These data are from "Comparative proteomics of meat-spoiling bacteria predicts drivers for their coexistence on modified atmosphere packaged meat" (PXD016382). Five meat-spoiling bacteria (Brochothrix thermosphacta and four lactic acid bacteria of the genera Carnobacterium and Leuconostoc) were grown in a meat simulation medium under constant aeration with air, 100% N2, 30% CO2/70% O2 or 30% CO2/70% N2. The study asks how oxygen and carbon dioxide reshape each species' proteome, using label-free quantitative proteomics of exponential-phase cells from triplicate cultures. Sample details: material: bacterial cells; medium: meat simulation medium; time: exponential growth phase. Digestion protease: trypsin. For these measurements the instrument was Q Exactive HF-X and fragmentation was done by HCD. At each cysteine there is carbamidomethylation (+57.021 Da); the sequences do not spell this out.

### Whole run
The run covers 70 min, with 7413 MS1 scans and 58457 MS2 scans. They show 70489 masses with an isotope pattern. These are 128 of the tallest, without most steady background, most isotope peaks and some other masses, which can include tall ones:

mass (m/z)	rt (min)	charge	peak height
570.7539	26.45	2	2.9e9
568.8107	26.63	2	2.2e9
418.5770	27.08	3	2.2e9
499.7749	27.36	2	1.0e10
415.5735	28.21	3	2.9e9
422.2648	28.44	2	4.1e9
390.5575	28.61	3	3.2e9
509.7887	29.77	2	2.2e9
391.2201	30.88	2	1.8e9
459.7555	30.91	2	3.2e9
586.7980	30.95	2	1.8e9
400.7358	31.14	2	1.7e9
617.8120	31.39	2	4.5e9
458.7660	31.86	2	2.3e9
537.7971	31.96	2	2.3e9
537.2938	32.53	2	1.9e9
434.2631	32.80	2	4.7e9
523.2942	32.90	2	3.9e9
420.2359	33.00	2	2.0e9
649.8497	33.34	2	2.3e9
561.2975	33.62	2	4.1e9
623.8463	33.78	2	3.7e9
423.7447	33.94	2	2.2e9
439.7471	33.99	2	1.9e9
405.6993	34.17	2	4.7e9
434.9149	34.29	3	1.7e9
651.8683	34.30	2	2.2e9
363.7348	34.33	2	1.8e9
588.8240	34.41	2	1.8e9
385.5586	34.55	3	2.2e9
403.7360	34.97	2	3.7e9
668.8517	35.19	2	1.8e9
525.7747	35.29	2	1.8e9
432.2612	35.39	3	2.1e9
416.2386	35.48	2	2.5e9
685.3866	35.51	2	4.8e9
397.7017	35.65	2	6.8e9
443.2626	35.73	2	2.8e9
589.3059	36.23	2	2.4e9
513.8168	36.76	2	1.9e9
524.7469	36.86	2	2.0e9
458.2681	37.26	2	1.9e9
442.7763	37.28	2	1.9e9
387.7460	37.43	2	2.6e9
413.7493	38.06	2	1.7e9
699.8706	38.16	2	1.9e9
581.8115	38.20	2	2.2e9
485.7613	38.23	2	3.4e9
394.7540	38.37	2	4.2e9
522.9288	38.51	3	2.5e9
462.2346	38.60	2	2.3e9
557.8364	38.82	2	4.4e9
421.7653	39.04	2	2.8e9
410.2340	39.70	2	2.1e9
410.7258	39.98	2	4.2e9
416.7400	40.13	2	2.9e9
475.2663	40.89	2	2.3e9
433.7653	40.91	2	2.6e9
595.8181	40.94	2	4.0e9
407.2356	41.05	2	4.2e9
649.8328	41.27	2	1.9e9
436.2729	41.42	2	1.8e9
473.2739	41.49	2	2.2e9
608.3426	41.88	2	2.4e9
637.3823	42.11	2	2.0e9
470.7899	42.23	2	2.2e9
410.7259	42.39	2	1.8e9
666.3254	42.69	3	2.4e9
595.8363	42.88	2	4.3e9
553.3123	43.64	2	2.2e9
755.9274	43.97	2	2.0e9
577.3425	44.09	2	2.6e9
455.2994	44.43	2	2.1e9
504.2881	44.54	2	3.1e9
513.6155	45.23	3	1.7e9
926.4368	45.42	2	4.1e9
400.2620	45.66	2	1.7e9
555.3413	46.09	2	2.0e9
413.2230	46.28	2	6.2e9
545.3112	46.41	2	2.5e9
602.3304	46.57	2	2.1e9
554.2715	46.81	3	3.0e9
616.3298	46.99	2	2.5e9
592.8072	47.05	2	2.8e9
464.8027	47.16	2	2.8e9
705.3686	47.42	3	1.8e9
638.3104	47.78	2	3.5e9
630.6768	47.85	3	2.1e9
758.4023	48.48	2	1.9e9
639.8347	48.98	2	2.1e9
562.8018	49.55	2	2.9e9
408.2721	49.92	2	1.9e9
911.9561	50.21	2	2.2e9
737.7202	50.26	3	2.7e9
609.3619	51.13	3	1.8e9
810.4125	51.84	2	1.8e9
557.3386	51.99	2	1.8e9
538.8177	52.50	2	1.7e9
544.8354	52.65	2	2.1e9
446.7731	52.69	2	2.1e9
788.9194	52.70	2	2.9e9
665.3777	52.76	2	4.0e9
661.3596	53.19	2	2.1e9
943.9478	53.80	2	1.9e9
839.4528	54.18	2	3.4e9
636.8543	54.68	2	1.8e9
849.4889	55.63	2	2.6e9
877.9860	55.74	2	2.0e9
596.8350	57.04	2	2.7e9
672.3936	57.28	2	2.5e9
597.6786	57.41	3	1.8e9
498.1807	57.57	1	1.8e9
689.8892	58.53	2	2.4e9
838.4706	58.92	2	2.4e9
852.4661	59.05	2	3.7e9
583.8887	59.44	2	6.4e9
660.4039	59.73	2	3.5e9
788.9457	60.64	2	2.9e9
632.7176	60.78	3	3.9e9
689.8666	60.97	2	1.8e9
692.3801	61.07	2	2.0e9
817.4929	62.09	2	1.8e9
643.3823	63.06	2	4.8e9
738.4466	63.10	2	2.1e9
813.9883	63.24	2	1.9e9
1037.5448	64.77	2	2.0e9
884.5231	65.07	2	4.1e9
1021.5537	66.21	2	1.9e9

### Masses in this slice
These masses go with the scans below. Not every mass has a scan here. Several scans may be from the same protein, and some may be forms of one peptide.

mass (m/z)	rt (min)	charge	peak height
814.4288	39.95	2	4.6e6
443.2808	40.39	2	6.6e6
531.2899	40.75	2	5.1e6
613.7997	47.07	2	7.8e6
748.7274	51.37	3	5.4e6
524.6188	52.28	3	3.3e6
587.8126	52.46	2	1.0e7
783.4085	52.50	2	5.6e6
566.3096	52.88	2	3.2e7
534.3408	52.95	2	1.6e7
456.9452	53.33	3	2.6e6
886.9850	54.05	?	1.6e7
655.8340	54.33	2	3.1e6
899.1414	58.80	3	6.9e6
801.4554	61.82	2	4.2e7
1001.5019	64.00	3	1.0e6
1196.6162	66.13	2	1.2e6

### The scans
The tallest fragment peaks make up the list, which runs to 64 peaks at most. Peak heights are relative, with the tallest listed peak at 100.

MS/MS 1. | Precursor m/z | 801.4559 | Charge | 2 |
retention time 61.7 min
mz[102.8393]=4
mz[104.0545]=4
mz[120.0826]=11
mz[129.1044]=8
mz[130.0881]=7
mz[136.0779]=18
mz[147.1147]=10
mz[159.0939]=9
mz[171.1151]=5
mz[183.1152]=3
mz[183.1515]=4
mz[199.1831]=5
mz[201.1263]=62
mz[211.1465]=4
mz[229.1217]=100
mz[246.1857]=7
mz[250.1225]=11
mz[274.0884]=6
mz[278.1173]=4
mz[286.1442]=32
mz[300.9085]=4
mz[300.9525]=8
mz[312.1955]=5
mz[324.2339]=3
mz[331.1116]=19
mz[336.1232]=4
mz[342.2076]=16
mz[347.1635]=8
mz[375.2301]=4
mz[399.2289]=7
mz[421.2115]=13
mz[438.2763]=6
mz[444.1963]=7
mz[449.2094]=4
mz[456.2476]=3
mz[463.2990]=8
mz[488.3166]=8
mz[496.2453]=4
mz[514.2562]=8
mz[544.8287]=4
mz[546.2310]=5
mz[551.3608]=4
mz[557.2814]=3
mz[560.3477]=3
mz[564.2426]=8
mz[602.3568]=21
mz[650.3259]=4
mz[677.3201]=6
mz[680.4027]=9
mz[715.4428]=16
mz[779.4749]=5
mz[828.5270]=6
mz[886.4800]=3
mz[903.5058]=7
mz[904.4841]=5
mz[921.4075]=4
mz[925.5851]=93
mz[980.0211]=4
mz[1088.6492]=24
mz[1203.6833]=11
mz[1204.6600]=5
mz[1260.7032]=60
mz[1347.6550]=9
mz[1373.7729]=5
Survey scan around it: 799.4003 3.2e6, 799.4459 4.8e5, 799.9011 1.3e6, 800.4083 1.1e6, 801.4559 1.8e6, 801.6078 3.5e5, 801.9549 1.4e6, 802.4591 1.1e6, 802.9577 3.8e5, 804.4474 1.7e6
Candidate: DLIGDYPIINLEVK (confidence 0.99)
From: Knr4/Smi1-like domain-containing protein (BTBSAS_20218, A0A1D2L6H6)
Fragment assignments: b2 (229.1217) | y8 (925.5851) | a2 (201.1263) | y11 (1260.7032) | int. IGD (286.1442) | y9 (1088.6492) | y5 (602.3568) | Imm-Y (136.0779) | y6 (715.4428) | b3 (342.2076) | y10 (1203.6833) | y1 (147.1147) | int. PIINLE (680.4027) | y8(2+) (463.2990) | y1-H2O (129.1044) | y4 (488.3166) | b5 (514.2562) | b4 (399.2289) | y1-NH3 (130.0881) | y2 (246.1857) | int. PIIN (438.2763) | y7 (828.5270) | b6 (677.3201) | y12 (1373.7729) | int. IG (171.1151) | y9(2+) (544.8287) | int. PI (211.1465) | int. PI-CO (183.1515) | y3 (375.2301) | int. PIINL (551.3608) | int. IGDY (449.2094) | int. GDY (336.1232) | b5-H2O (496.2453) | int. PII (324.2339)

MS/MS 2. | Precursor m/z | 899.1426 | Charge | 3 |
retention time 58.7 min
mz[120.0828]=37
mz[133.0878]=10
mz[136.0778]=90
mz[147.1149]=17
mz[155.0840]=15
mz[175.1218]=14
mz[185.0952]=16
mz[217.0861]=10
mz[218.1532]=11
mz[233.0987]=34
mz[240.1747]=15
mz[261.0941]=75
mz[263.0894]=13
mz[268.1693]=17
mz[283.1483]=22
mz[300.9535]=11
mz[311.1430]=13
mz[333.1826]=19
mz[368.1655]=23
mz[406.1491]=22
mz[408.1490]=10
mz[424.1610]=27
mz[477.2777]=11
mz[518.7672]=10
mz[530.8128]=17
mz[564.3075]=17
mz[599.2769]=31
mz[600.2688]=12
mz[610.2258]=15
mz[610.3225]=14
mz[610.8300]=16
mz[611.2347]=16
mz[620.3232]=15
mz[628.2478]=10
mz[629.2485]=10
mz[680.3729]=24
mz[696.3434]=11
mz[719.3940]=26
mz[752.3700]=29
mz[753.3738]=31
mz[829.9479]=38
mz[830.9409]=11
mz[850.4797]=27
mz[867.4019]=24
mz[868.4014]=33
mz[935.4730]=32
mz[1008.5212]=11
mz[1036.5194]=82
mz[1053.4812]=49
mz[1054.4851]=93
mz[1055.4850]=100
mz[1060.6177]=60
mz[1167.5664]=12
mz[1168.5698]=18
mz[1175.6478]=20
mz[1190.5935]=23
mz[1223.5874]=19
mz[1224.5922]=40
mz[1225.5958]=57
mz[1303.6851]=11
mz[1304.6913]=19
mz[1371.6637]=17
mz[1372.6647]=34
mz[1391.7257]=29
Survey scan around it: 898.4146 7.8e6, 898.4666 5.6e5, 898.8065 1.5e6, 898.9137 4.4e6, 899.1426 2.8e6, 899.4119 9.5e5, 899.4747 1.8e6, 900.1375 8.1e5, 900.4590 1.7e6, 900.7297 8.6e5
Candidate: not identified

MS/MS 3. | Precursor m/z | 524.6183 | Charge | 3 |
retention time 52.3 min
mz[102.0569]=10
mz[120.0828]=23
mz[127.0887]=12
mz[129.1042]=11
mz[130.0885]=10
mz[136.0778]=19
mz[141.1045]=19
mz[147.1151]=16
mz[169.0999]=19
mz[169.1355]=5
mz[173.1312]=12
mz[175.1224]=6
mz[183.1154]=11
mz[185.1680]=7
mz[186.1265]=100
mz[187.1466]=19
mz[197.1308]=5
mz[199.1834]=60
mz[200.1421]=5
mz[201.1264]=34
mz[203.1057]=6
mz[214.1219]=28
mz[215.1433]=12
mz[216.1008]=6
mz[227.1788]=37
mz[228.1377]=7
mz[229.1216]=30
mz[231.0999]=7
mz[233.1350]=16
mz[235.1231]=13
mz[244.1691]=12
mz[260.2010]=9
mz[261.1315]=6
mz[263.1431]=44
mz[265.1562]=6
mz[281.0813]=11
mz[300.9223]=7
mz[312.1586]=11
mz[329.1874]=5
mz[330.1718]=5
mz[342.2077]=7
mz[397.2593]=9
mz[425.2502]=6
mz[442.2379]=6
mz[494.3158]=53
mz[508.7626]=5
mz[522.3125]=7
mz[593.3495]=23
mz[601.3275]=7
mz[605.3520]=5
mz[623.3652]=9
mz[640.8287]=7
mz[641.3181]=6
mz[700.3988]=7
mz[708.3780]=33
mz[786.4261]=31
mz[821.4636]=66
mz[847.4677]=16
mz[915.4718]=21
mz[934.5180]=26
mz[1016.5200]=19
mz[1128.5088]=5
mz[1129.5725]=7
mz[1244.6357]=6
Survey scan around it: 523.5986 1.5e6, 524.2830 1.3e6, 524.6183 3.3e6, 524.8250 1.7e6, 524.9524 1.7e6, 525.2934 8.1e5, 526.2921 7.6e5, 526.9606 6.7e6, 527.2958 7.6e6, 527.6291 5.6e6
Candidate: NVIDLTEYEPHLK at M+1 (confidence 0.99)
From: DUF1617 domain-containing protein (CNY62_02405, A0A1D2LTP6)
Fragment assignments: a2 (186.1265) | y4 (494.3158) | y6 (786.4261) | b2 (214.1219) | y7 (915.4718) | y8 (1016.5200) | Imm-Y (136.0778) | y1 (147.1151) | y1-H2O (129.1042) | int. DLT-H2O (312.1586) | y1-NH3 (130.0885) | Imm-E (102.0569) | y5 (623.3652) | y2 (260.2010) | y3 (397.2593) | int. IDL (342.2077) | b4 (442.2379) | y10 (1244.6357) | y5-H2O (605.3520) | y8(2+) (508.7626) | int. DLT (330.1718)

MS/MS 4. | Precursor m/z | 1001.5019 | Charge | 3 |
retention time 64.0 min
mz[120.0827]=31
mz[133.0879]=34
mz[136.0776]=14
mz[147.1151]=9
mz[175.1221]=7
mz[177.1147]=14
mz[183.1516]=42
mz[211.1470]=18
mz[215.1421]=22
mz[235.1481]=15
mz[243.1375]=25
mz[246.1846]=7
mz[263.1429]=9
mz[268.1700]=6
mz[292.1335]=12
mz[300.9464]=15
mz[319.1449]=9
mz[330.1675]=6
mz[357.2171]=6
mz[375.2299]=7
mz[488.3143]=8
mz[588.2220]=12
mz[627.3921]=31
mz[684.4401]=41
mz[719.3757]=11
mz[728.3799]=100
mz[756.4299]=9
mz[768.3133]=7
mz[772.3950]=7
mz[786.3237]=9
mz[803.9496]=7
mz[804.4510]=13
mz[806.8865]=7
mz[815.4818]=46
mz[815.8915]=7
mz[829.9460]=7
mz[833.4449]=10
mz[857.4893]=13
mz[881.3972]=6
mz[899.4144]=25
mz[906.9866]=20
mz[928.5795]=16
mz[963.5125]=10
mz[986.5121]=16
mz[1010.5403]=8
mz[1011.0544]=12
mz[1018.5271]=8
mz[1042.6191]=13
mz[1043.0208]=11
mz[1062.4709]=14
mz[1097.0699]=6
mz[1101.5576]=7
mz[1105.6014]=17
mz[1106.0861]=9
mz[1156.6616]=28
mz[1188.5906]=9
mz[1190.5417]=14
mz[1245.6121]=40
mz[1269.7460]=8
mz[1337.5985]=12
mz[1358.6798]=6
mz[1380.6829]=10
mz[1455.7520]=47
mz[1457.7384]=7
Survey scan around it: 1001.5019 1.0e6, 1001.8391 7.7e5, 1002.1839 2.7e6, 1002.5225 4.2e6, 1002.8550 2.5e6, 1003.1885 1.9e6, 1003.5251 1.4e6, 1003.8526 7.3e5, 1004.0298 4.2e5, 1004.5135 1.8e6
Candidate: LDDEDPTLYQFPIPIGSDETEPLLER (confidence 0.99)
From: Knr4/Smi1-like domain-containing protein (BTBSAS_20218, A0A1D2L6H6)
Fragment assignments: y13(2+) (728.3799) | y13 (1455.7520) | int. PI-CO (183.1516) | y11 (1245.6121) | Imm-F (120.0827) | y5 (627.3921) | b8 (899.4144) | int. LE (243.1375) | int. TL (215.1421) | y16(2+) (906.9866) | int. PI (211.1470) | y8 (986.5121) | b10 (1190.5417) | Imm-Y (136.0776) | b9 (1062.4709) | y7 (857.4893) | b11 (1337.5985) | int. YQ (292.1335) | b5 (588.2220) | y13-H2O(2+) (719.3757) | y15(2+) (833.4449) | b7 (786.3237) | y10 (1188.5906) | y6 (756.4299) | b7-H2O (768.3133) | y1 (175.1221) | y9 (1101.5576) | int. PIG (268.1700) | y12 (1358.6798) | b8-H2O (881.3972)

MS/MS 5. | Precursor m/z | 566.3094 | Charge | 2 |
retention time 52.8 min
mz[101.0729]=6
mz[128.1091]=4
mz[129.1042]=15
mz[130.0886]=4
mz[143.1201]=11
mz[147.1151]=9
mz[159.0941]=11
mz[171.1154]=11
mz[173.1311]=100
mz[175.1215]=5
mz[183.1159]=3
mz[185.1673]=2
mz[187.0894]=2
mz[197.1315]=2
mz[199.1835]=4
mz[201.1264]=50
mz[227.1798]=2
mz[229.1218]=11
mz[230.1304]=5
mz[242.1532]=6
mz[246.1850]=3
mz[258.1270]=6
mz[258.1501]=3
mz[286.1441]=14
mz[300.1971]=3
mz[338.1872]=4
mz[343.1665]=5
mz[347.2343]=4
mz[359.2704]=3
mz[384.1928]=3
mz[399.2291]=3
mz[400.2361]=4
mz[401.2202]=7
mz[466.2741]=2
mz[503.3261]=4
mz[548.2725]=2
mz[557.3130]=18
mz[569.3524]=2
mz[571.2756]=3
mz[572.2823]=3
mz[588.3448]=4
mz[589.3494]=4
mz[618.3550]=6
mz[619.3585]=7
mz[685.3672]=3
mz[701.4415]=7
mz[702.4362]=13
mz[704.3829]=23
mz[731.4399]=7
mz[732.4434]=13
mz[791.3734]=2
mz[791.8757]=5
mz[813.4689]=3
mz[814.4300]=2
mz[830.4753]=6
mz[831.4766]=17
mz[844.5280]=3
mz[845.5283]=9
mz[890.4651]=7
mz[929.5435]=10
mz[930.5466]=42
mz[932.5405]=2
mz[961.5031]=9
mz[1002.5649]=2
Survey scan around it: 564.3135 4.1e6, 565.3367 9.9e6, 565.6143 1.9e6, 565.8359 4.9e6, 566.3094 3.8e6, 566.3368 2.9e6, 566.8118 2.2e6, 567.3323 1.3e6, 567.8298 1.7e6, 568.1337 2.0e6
Candidate: AVAWFGVPER (confidence 0.99)
From: Gfo/Idh/MocA family oxidoreductase (BTBSAS_160018, A0A1D2KBP8)
Fragment assignments: y6 (704.3829) | y5 (557.3130) | a2 (143.1201) | b2 (171.1154) | Imm-W (159.0941) | y8 (961.5031) | y7 (890.4651) | y3 (401.2202) | b3 (242.1532) | y1 (175.1215) | y3-NH3 (384.1928)

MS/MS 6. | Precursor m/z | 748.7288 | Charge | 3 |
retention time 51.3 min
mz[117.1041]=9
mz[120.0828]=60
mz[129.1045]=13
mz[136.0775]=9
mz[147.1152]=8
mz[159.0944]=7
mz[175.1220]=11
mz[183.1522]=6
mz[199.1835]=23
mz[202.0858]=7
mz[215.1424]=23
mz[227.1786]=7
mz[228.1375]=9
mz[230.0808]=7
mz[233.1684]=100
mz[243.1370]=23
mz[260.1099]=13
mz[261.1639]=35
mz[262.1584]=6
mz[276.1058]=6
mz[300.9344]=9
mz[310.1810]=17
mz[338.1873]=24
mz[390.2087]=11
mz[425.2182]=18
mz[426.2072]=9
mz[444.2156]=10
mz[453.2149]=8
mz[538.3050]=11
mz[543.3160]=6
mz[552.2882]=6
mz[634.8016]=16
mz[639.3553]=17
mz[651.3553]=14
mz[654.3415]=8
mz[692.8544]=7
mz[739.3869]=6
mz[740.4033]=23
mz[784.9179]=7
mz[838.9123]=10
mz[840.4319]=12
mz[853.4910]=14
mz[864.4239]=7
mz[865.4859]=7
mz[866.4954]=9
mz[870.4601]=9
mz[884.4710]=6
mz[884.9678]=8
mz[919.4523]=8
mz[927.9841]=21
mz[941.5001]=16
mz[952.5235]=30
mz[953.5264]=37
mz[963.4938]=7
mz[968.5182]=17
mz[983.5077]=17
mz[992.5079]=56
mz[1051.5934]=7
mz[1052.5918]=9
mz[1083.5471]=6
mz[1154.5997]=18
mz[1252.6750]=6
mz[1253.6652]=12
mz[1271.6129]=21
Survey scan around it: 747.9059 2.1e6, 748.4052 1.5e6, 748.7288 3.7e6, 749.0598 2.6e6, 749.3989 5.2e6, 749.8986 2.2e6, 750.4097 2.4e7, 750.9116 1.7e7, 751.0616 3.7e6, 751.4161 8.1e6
Candidate: FIESAQATNKWDLTTIYSR (confidence 0.99)
From: Gfo/Idh/MocA family oxidoreductase (BTBSAS_160018, A0A1D2KBP8)
Fragment assignments: a2 (233.1684) | Imm-F (120.0828) | y17(2+) (992.5079) | b2 (261.1639) | y6 (740.4033) | int. LT (215.1424) | y16(2+) (927.9841) | y3 (425.2182) | y9 (1154.5997) | y5 (639.3553) | b17-NH3(2+) (983.5077) | y8 (968.5182) | y7 (853.4910) | y14-NH3(2+) (840.4319) | y4 (538.3050) | b3 (390.2087) | y1 (175.1220) | Imm-Y (136.0775) | y15(2+) M+1 (884.9678) | Imm-W (159.0944) | y13(2+) (784.9179) | y15(2+) (884.4710) | y2 (262.1584)
Likely interfering peptide: LENSVSTIVVDYR (2+), giving b2 (243.1370) | y2 (338.1873) | b4 (444.2156) | y3 (453.2149) | y4 (552.2882) | y5 (651.3553) | y7 (865.4859) | y8 (952.5235) | y9 (1051.5934) | y11 (1252.6750)

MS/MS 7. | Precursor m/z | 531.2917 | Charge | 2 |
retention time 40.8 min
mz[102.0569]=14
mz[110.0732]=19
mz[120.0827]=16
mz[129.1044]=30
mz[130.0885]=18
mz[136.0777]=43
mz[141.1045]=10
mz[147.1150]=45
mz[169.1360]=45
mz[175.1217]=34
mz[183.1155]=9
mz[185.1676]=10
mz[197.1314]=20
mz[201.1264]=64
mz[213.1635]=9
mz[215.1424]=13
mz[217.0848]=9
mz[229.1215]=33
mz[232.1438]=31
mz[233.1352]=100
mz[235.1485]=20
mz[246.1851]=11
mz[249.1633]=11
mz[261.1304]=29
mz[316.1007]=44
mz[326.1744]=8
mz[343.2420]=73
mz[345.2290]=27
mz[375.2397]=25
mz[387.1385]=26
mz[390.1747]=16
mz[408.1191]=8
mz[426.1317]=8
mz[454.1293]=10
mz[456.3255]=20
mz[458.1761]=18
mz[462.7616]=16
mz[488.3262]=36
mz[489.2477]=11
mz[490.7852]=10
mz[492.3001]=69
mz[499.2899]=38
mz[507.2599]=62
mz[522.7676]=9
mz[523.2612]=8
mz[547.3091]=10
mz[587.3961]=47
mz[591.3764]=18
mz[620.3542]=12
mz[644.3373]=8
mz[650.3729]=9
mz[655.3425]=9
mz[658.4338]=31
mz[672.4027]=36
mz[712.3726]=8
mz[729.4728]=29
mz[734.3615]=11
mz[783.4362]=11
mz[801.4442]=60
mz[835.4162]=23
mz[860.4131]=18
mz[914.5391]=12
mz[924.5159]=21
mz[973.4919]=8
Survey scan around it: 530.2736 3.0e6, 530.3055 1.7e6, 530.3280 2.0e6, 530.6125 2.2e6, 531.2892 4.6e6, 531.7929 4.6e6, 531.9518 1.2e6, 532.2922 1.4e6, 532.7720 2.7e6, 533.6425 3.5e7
Candidate: M[Oxidation]LESELPVK (confidence 0.99)
From: Knr4/Smi1-like domain-containing protein (BTBSAS_20218, A0A1D2L6H6)
Fragment assignments: a2 (233.1352) | y3 (343.2420) | y7 (801.4442) | y1 (147.1150) | precursor-CH4SO(2+) (499.2899) | y6 (672.4027) | y1-H2O (129.1044) | b2 (261.1304) | y4 (456.3255) | b2-CH4SO (197.1314) | y1-NH3 (130.0885) | b3 (390.1747) | Imm-E (102.0569) | y8 (914.5391) | y7-H2O (783.4362) | y2 (246.1851) | b6-CH4SO (655.3425) | b3-CH4SO (326.1744)

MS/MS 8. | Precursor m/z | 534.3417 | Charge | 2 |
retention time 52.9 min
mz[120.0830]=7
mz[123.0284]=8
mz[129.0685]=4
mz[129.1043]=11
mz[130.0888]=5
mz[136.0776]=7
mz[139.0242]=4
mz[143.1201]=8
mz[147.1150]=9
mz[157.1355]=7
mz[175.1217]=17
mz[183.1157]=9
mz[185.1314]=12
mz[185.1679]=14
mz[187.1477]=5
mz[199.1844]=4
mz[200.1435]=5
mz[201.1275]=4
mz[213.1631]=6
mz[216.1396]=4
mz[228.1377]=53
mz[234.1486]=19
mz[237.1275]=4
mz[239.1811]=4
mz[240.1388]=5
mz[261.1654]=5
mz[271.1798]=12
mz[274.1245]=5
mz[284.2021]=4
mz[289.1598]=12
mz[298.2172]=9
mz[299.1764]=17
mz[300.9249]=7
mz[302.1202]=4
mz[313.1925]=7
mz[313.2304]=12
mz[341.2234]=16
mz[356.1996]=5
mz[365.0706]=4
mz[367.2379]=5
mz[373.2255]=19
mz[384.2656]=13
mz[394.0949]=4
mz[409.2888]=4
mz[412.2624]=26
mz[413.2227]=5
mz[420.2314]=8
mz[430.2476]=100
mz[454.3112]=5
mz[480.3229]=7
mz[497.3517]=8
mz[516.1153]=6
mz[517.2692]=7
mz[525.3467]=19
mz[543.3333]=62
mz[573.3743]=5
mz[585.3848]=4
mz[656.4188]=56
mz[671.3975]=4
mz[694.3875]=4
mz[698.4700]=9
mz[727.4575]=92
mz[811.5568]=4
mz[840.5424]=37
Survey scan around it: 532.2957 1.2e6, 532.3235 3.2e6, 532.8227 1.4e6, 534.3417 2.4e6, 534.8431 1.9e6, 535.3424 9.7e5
Candidate: AGVIALLGPTR (confidence 0.99)
From: Heat-inducible transcription repressor HrcA (hrcA, A0A1D2JWR9)
Fragment assignments: y4 (430.2476) | y7 (727.4575) | y5 (543.3333) | y6 (656.4188) | b3 (228.1377) | y8 (840.5424) | b5 (412.2624) | y3 (373.2255) | b6 (525.3467) | y1 (175.1217) | b4 (341.2234) | int. VI-CO (185.1679) | a5 (384.2656) | a4 (313.2304) | int. IA (185.1314) | int. IAL (298.2172) | a6 (497.3517) | int. IA-CO (157.1355) | int. VI (213.1631) | y4-NH3 (413.2227) | y3-NH3 (356.1996) | a3 (200.1435) | int. VIA (284.2021) | b2 (129.0685)

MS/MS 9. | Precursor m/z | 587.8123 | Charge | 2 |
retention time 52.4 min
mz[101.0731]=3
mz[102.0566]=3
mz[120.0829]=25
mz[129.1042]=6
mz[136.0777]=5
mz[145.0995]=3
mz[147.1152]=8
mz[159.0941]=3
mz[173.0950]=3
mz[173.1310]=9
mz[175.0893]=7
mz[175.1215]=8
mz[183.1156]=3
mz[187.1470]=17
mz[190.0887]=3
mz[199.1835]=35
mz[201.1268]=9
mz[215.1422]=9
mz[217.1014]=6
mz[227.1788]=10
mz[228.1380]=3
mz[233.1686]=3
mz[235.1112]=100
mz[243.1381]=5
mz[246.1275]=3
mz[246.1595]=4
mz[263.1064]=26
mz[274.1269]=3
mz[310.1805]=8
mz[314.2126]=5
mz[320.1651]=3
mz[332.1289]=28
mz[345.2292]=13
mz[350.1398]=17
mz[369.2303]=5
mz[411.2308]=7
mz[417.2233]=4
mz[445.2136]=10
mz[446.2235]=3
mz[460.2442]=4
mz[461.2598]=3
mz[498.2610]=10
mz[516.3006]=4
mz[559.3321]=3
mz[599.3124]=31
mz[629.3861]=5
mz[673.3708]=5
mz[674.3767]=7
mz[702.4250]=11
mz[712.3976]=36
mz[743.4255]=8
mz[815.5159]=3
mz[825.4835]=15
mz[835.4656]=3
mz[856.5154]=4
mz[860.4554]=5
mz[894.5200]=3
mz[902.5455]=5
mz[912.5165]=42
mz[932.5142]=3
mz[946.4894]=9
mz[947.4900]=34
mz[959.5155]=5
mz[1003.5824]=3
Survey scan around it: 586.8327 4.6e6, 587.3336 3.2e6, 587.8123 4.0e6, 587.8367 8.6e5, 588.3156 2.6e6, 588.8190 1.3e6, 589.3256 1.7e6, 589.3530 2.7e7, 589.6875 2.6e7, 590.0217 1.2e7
Candidate: DFSLITSTYK (confidence 0.99)
From: Heat-inducible transcription repressor HrcA (hrcA, A0A1D2JWR9)
Fragment assignments: a2 (235.1112) | y8 (912.5165) | y6 (712.3976) | int. LI-CO (199.1835) | y5 (599.3124) | b3-H2O (332.1289) | b2 (263.1064) | Imm-F (120.0829) | b3 (350.1398) | int. IT-CO (187.1470) | y7 (825.4835) | int. LI (227.1788) | b4-H2O (445.2136) | y4 (498.2610) | int. SL-CO (173.1310) | int. SL (201.1268) | int. IT (215.1422) | y2 (310.1805) | y1 (147.1152) | y3 (411.2308) | y1-H2O (129.1042) | Imm-Y (136.0777) | int. SLI (314.2126) | int. SL-H2O (183.1156)

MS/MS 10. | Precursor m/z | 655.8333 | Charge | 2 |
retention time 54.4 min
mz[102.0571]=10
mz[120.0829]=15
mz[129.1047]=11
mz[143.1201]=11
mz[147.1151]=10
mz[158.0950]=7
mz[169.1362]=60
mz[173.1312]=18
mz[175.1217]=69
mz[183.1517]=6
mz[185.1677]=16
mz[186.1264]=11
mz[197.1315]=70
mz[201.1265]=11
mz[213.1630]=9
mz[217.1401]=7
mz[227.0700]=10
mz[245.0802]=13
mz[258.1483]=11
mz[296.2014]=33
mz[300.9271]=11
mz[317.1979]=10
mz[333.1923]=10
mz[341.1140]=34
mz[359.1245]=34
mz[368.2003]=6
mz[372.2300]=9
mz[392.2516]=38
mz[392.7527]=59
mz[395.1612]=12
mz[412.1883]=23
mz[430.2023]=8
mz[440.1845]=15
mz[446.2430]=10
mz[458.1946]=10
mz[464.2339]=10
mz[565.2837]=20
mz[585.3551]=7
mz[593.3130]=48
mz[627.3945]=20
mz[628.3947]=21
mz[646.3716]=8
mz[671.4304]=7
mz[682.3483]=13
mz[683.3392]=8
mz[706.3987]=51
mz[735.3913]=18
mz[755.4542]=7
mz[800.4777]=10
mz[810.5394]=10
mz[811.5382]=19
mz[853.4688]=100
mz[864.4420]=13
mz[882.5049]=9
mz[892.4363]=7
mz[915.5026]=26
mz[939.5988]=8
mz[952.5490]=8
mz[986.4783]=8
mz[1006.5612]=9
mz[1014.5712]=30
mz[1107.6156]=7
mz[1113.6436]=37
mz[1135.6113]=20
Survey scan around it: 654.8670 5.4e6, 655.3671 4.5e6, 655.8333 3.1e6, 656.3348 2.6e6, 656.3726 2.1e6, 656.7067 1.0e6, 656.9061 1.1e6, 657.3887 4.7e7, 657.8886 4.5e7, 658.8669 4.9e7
Candidate: EN[Deamidated]NVFIFEAAR (confidence 0.98)
From: Gfo/Idh/MocA family oxidoreductase (BTBSAS_160018, A0A1D2KBP8)
Fragment assignments: y7 (853.4688) | y1 (175.1217) | y6 (706.3987) | y5 (593.3130) | b3 (359.1245) | b3-H2O (341.1140) | b4-H2O (440.1845) | Imm-F (120.0829) | b2 (245.0802) | y3 (317.1979) | y4 (446.2430) | b2-H2O (227.0700) | b4 (458.1946) | a1 (102.0571) | a4 (430.2023) | y1-NH3 (158.0950)

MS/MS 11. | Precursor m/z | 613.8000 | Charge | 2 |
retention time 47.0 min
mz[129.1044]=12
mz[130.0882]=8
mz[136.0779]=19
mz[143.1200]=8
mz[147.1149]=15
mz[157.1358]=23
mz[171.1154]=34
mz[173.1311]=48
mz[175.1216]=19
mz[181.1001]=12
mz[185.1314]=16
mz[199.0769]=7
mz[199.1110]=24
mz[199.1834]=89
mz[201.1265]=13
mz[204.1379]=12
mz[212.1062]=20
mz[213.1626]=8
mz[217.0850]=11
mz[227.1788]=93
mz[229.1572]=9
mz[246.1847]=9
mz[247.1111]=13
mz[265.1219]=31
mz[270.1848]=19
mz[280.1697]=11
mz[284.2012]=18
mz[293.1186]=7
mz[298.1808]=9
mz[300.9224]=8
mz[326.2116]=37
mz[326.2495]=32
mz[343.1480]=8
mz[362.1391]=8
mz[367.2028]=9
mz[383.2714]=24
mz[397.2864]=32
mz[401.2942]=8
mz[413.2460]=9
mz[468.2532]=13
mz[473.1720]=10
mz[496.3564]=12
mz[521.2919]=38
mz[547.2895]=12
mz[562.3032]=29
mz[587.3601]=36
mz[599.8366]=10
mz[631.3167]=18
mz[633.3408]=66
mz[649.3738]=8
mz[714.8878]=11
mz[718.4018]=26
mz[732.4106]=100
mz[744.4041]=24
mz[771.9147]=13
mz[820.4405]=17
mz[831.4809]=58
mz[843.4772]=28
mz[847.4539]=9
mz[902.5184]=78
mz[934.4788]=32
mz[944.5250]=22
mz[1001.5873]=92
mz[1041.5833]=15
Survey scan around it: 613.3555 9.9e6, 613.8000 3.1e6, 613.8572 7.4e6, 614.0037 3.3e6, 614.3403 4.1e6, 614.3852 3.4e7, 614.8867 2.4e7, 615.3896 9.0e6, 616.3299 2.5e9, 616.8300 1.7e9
Candidate: EYSEMGELIR (confidence 0.90)
From: Heat-inducible transcription repressor HrcA (hrcA, A0A1D2JWR9)
Fragment assignments: y5 (587.3601) | y8 (934.4788) | a2 (265.1219) | y6 (718.4018) | Imm-Y (136.0779) | y1 (175.1216) | y7 (847.4539) | b3-H2O (362.1391) | y3 (401.2942) | b2 (293.1186)
Likely interfering peptide: IIVAVVASNVSR (2+), giving b2 (227.1788) | b3 (326.2495) | b4 (397.2864) | b5 (496.3564) | y5 (562.3032) | y6 (633.3408) | y7 (732.4106) | y8 (831.4809) | y9 (902.5184) | y10 (1001.5873)

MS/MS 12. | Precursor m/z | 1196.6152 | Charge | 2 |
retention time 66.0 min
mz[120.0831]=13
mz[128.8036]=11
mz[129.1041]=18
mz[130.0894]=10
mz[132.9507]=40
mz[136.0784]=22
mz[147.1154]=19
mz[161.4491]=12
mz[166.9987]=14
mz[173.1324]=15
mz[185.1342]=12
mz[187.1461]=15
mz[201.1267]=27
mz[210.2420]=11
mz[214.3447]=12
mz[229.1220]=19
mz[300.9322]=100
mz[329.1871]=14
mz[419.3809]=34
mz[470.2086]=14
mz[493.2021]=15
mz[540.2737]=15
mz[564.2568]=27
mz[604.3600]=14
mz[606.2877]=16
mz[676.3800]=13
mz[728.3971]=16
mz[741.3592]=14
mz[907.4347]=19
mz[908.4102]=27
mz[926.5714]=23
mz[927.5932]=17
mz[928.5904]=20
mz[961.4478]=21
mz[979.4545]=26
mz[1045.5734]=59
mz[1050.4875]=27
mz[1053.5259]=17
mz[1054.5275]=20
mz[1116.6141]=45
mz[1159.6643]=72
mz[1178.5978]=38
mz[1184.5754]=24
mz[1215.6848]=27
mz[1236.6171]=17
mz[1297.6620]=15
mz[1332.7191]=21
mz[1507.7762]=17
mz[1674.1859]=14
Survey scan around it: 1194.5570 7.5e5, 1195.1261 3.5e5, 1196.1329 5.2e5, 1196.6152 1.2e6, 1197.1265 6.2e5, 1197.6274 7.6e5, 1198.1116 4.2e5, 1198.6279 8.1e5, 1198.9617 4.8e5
Candidate: not identified

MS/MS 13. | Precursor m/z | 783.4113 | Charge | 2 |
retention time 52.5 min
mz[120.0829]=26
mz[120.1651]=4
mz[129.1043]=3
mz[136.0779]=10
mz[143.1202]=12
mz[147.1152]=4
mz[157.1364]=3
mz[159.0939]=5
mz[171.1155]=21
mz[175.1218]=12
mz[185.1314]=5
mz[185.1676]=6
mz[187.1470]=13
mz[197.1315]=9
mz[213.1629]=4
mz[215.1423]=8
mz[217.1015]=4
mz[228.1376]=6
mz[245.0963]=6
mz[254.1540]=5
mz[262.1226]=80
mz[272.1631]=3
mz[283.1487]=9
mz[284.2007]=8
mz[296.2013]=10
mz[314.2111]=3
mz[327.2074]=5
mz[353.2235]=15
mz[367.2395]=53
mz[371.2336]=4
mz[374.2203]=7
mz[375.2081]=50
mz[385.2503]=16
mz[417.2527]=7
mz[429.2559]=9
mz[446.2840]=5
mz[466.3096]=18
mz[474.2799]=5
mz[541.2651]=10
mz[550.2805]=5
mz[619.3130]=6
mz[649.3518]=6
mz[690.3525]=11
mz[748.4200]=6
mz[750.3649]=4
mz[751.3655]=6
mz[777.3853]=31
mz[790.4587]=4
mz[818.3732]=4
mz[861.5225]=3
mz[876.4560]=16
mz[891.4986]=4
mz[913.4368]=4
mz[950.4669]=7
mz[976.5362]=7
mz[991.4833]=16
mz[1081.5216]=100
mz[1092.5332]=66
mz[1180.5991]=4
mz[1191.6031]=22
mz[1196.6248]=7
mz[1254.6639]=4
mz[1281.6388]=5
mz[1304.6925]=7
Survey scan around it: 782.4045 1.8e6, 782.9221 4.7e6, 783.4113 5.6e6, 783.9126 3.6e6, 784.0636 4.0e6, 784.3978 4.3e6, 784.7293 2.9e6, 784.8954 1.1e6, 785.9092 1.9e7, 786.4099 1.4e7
Candidate: FNLVTDVSASDIER (confidence 0.90)
From: Heat-inducible transcription repressor HrcA (hrcA, A0A1D2JWR9)
Fragment assignments: b2 (262.1226) | y10 (1092.5332) | b3 (375.2081) | y7 (777.3853) | Imm-F (120.0829) | y11 (1191.6031) | y9 (991.4833) | b8 (876.4560) | y1 (175.1218) | b6 (690.3525) | int. LVT-H2O (296.2013) | y3 (417.2527) | y12 (1304.6925) | int. LV-CO (185.1676) | int. NL (228.1376) | b2-NH3 (245.0963) | y5 (619.3130) | b4 (474.2799) | int. NLV (327.2074) | a4 (446.2840) | int. LV (213.1629) | int. LVT (314.2111)

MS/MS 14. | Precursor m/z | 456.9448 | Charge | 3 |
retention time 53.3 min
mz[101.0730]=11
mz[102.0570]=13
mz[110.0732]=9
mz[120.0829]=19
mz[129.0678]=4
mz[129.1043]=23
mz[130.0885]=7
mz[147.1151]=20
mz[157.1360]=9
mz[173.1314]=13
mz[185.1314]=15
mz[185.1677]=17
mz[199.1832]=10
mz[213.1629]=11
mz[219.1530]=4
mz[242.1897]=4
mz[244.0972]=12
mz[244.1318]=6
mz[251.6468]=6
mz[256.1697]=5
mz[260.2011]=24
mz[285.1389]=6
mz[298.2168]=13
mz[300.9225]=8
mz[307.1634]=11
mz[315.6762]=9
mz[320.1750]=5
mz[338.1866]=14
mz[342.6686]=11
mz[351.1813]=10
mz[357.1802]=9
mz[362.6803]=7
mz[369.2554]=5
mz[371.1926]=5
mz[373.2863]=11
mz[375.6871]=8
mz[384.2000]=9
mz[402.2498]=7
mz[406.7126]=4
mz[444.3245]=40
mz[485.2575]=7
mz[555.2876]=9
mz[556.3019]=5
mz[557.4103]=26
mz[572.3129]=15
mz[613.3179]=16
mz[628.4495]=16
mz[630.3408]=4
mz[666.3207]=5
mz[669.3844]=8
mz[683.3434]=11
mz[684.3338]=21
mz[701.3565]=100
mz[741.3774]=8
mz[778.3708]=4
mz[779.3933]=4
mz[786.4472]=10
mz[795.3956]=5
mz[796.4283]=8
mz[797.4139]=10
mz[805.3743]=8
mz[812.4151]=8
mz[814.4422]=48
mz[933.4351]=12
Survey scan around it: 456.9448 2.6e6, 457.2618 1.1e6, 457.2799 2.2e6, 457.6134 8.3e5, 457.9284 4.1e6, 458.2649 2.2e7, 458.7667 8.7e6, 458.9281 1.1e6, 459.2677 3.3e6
Candidate: SIHFQQAIALLK (confidence 0.99)
From: Gfo/Idh/MocA family oxidoreductase (BTBSAS_160018, A0A1D2KBP8)
Fragment assignments: y4 (444.3245) | y5 (557.4103) | y2 (260.2011) | y1-H2O (129.1043) | y1 (147.1151) | Imm-F (120.0829) | y6 (628.4495) | b5 (613.3179) | b3 (338.1866) | a2 (173.1314) | int. IAL (298.2168) | Imm-Q (101.0730) | b5(2+) (307.1634) | y3 (373.2863) | Imm-H (110.0732) | b6 (741.3774) | b7 (812.4151) | y1-NH3 (130.0885) | b4 (485.2575) | b6-NH3(2+) (362.6803) | b3-H2O (320.1750) | b7-NH3 (795.3956) | int. AIA (256.1697) | int. AIAL (369.2554) | b6(2+) (371.1926) | b7(2+) (406.7126) | y2-H2O (242.1897)

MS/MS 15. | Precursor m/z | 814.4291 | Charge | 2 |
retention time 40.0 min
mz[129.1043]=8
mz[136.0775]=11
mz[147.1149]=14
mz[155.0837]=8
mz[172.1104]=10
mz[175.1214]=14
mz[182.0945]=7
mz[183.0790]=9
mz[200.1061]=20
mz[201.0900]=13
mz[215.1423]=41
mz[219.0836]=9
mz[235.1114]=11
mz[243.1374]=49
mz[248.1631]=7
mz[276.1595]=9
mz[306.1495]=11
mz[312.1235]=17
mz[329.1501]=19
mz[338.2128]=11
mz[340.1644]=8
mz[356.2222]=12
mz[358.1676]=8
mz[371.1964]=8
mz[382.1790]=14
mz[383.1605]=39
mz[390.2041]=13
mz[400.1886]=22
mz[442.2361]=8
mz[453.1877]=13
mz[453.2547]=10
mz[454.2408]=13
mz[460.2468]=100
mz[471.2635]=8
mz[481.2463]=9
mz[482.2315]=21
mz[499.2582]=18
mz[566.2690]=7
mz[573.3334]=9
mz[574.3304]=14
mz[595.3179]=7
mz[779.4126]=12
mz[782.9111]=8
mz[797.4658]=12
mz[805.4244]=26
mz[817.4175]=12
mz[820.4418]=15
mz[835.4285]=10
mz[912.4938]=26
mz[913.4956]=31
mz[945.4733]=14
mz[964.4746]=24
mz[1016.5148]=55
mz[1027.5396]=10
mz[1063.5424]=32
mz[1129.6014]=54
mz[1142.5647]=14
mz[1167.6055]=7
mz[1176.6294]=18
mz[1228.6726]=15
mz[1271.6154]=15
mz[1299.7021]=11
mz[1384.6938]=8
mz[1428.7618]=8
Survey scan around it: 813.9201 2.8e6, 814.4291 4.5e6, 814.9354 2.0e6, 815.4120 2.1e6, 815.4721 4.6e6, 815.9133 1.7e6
Candidate: QAEAVIAQNELANEK (confidence 0.99)
From: DUF1617 domain-containing protein (CNY62_02405, A0A1D2LTP6)
Fragment assignments: y9 (1016.5148) | y10 (1129.6014) | int. EL (243.1374) | int. EL-CO (215.1423) | b4-NH3 (383.1605) | precursor-H2O(2+) (805.4244) | b4 (400.1886) | b5-NH3 (482.2315) | b2 (200.1061) | b3 (329.1501) | b5 (499.2582) | b3-NH3 (312.1235) | y11 (1228.6726) | y8 (945.4733) | b4-H2O (382.1790) | y1 (147.1149) | y5 (574.3304) | int. AE (201.0900) | y3 (390.2041) | y7 (817.4175) | y12 (1299.7021) | a2 (172.1104) | y2 (276.1595) | b5-H2O (481.2463) | b2-NH3 (183.0790) | y1-H2O (129.1043) | int. AEAV (371.1964) | a5 (471.2635) | y13 (1428.7618) | b6-NH3 (595.3179) | b2-H2O (182.0945)
Likely interfering peptide: YAAM[Oxidation]IVENSESGITK (2+), giving b2 (235.1114) | y2 (248.1631) | b3 (306.1495) | b4 (453.1877) | b5 (566.2690) | y8 (835.4285) | y9 (964.4746) | y10 (1063.5424) | y11 (1176.6294)

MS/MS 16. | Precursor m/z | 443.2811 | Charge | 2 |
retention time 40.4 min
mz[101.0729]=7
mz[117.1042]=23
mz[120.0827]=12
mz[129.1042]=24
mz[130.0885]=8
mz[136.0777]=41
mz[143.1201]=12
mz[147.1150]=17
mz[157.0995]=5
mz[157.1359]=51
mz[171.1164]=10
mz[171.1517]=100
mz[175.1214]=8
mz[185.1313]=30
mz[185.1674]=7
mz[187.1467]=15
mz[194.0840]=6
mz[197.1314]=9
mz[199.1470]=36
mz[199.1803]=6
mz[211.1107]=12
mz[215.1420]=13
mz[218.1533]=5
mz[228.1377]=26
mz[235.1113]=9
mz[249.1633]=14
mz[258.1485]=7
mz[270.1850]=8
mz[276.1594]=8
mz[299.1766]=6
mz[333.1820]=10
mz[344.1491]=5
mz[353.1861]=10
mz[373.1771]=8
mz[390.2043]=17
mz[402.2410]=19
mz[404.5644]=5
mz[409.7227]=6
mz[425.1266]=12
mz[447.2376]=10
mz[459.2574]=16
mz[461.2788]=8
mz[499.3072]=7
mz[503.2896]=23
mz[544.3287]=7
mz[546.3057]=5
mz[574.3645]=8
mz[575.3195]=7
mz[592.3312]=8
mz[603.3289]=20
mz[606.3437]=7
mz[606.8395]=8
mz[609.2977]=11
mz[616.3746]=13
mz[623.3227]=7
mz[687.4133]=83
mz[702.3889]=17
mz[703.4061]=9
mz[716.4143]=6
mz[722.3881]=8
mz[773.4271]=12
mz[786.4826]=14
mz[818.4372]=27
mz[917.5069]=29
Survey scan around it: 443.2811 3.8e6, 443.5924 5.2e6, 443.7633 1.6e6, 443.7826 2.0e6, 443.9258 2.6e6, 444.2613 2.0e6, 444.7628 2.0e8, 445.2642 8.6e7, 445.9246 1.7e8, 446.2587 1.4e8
Candidate: VVAILNEK (confidence 0.99)
From: Heat-inducible transcription repressor HrcA (hrcA, A0A1D2JWR9)
Fragment assignments: a2 (171.1517) | y6 (687.4133) | b2 (199.1470) | y1-H2O (129.1042) | y4 (503.2896) | y3 (390.2043) | y1 (147.1150) | y7 (786.4826) | y5 (616.3746) | b3 (270.1850) | y3-NH3 (373.1771) | y2 (276.1594) | y1-NH3 (130.0885) | y2-H2O (258.1485)
Likely interfering peptide: VQAIVDELKGEK (3+), giving b2 (228.1377) | b3 (299.1766) | y3 (333.1820) | y4 (461.2788) | y5 (574.3645) | y6 (703.4061) | y7 (818.4372) | y8 (917.5069)

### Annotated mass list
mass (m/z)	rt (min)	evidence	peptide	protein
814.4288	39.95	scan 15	QAEAVIAQNELANEK	DUF1617 domain-containing protein (A0A1D2LTP6)
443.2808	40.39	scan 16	VVAILNEK	hrcA
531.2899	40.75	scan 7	M[Oxidation]LESELPVK	Knr4/Smi1-like domain-containing protein (A0A1D2L6H6)
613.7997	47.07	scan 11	EYSEMGELIR	hrcA
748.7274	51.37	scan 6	FIESAQATNKWDLTTIYSR	Gfo/Idh/MocA family oxidoreductase (A0A1D2KBP8)
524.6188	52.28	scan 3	NVIDLTEYEPHLK at M+1	DUF1617 domain-containing protein (A0A1D2LTP6)
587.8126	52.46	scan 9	DFSLITSTYK	hrcA
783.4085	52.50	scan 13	FNLVTDVSASDIER	hrcA
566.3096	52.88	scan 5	AVAWFGVPER	Gfo/Idh/MocA family oxidoreductase (A0A1D2KBP8)
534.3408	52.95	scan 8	AGVIALLGPTR	hrcA
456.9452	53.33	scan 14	SIHFQQAIALLK	Gfo/Idh/MocA family oxidoreductase (A0A1D2KBP8)
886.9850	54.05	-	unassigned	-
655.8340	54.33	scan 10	EN[Deamidated]NVFIFEAAR	Gfo/Idh/MocA family oxidoreductase (A0A1D2KBP8)
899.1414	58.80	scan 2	unassigned	-
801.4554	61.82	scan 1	DLIGDYPIINLEVK	Knr4/Smi1-like domain-containing protein (A0A1D2L6H6)
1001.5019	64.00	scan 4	LDDEDPTLYQFPIPIGSDETEPLLER	Knr4/Smi1-like domain-containing protein (A0A1D2L6H6)
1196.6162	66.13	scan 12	unassigned	-

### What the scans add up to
- Scans 1, 4 and 7: 3 peptides of Knr4/Smi1-like domain-containing protein (BTBSAS_20218, A0A1D2L6H6). These scans cover residues 35-43, 50-63 and 123-148 of its 168 residues.
- Scans 3 and 15: 2 peptides of DUF1617 domain-containing protein (CNY62_02405, A0A1D2LTP6). These scans cover residues 82-109 of its 146 residues.
- Scans 5, 6, 10 and 14: 4 peptides of Gfo/Idh/MocA family oxidoreductase (BTBSAS_160018, A0A1D2KBP8). These scans cover residues 16-34, 76-87, 114-124 and 190-199 of its 331 residues.
- Scans 8, 9, 11, 13 and 16: 5 peptides of Heat-inducible transcription repressor HrcA (hrcA, A0A1D2JWR9). These scans cover residues 99-108, 163-184, 290-299 and 305-315 of its 348 residues.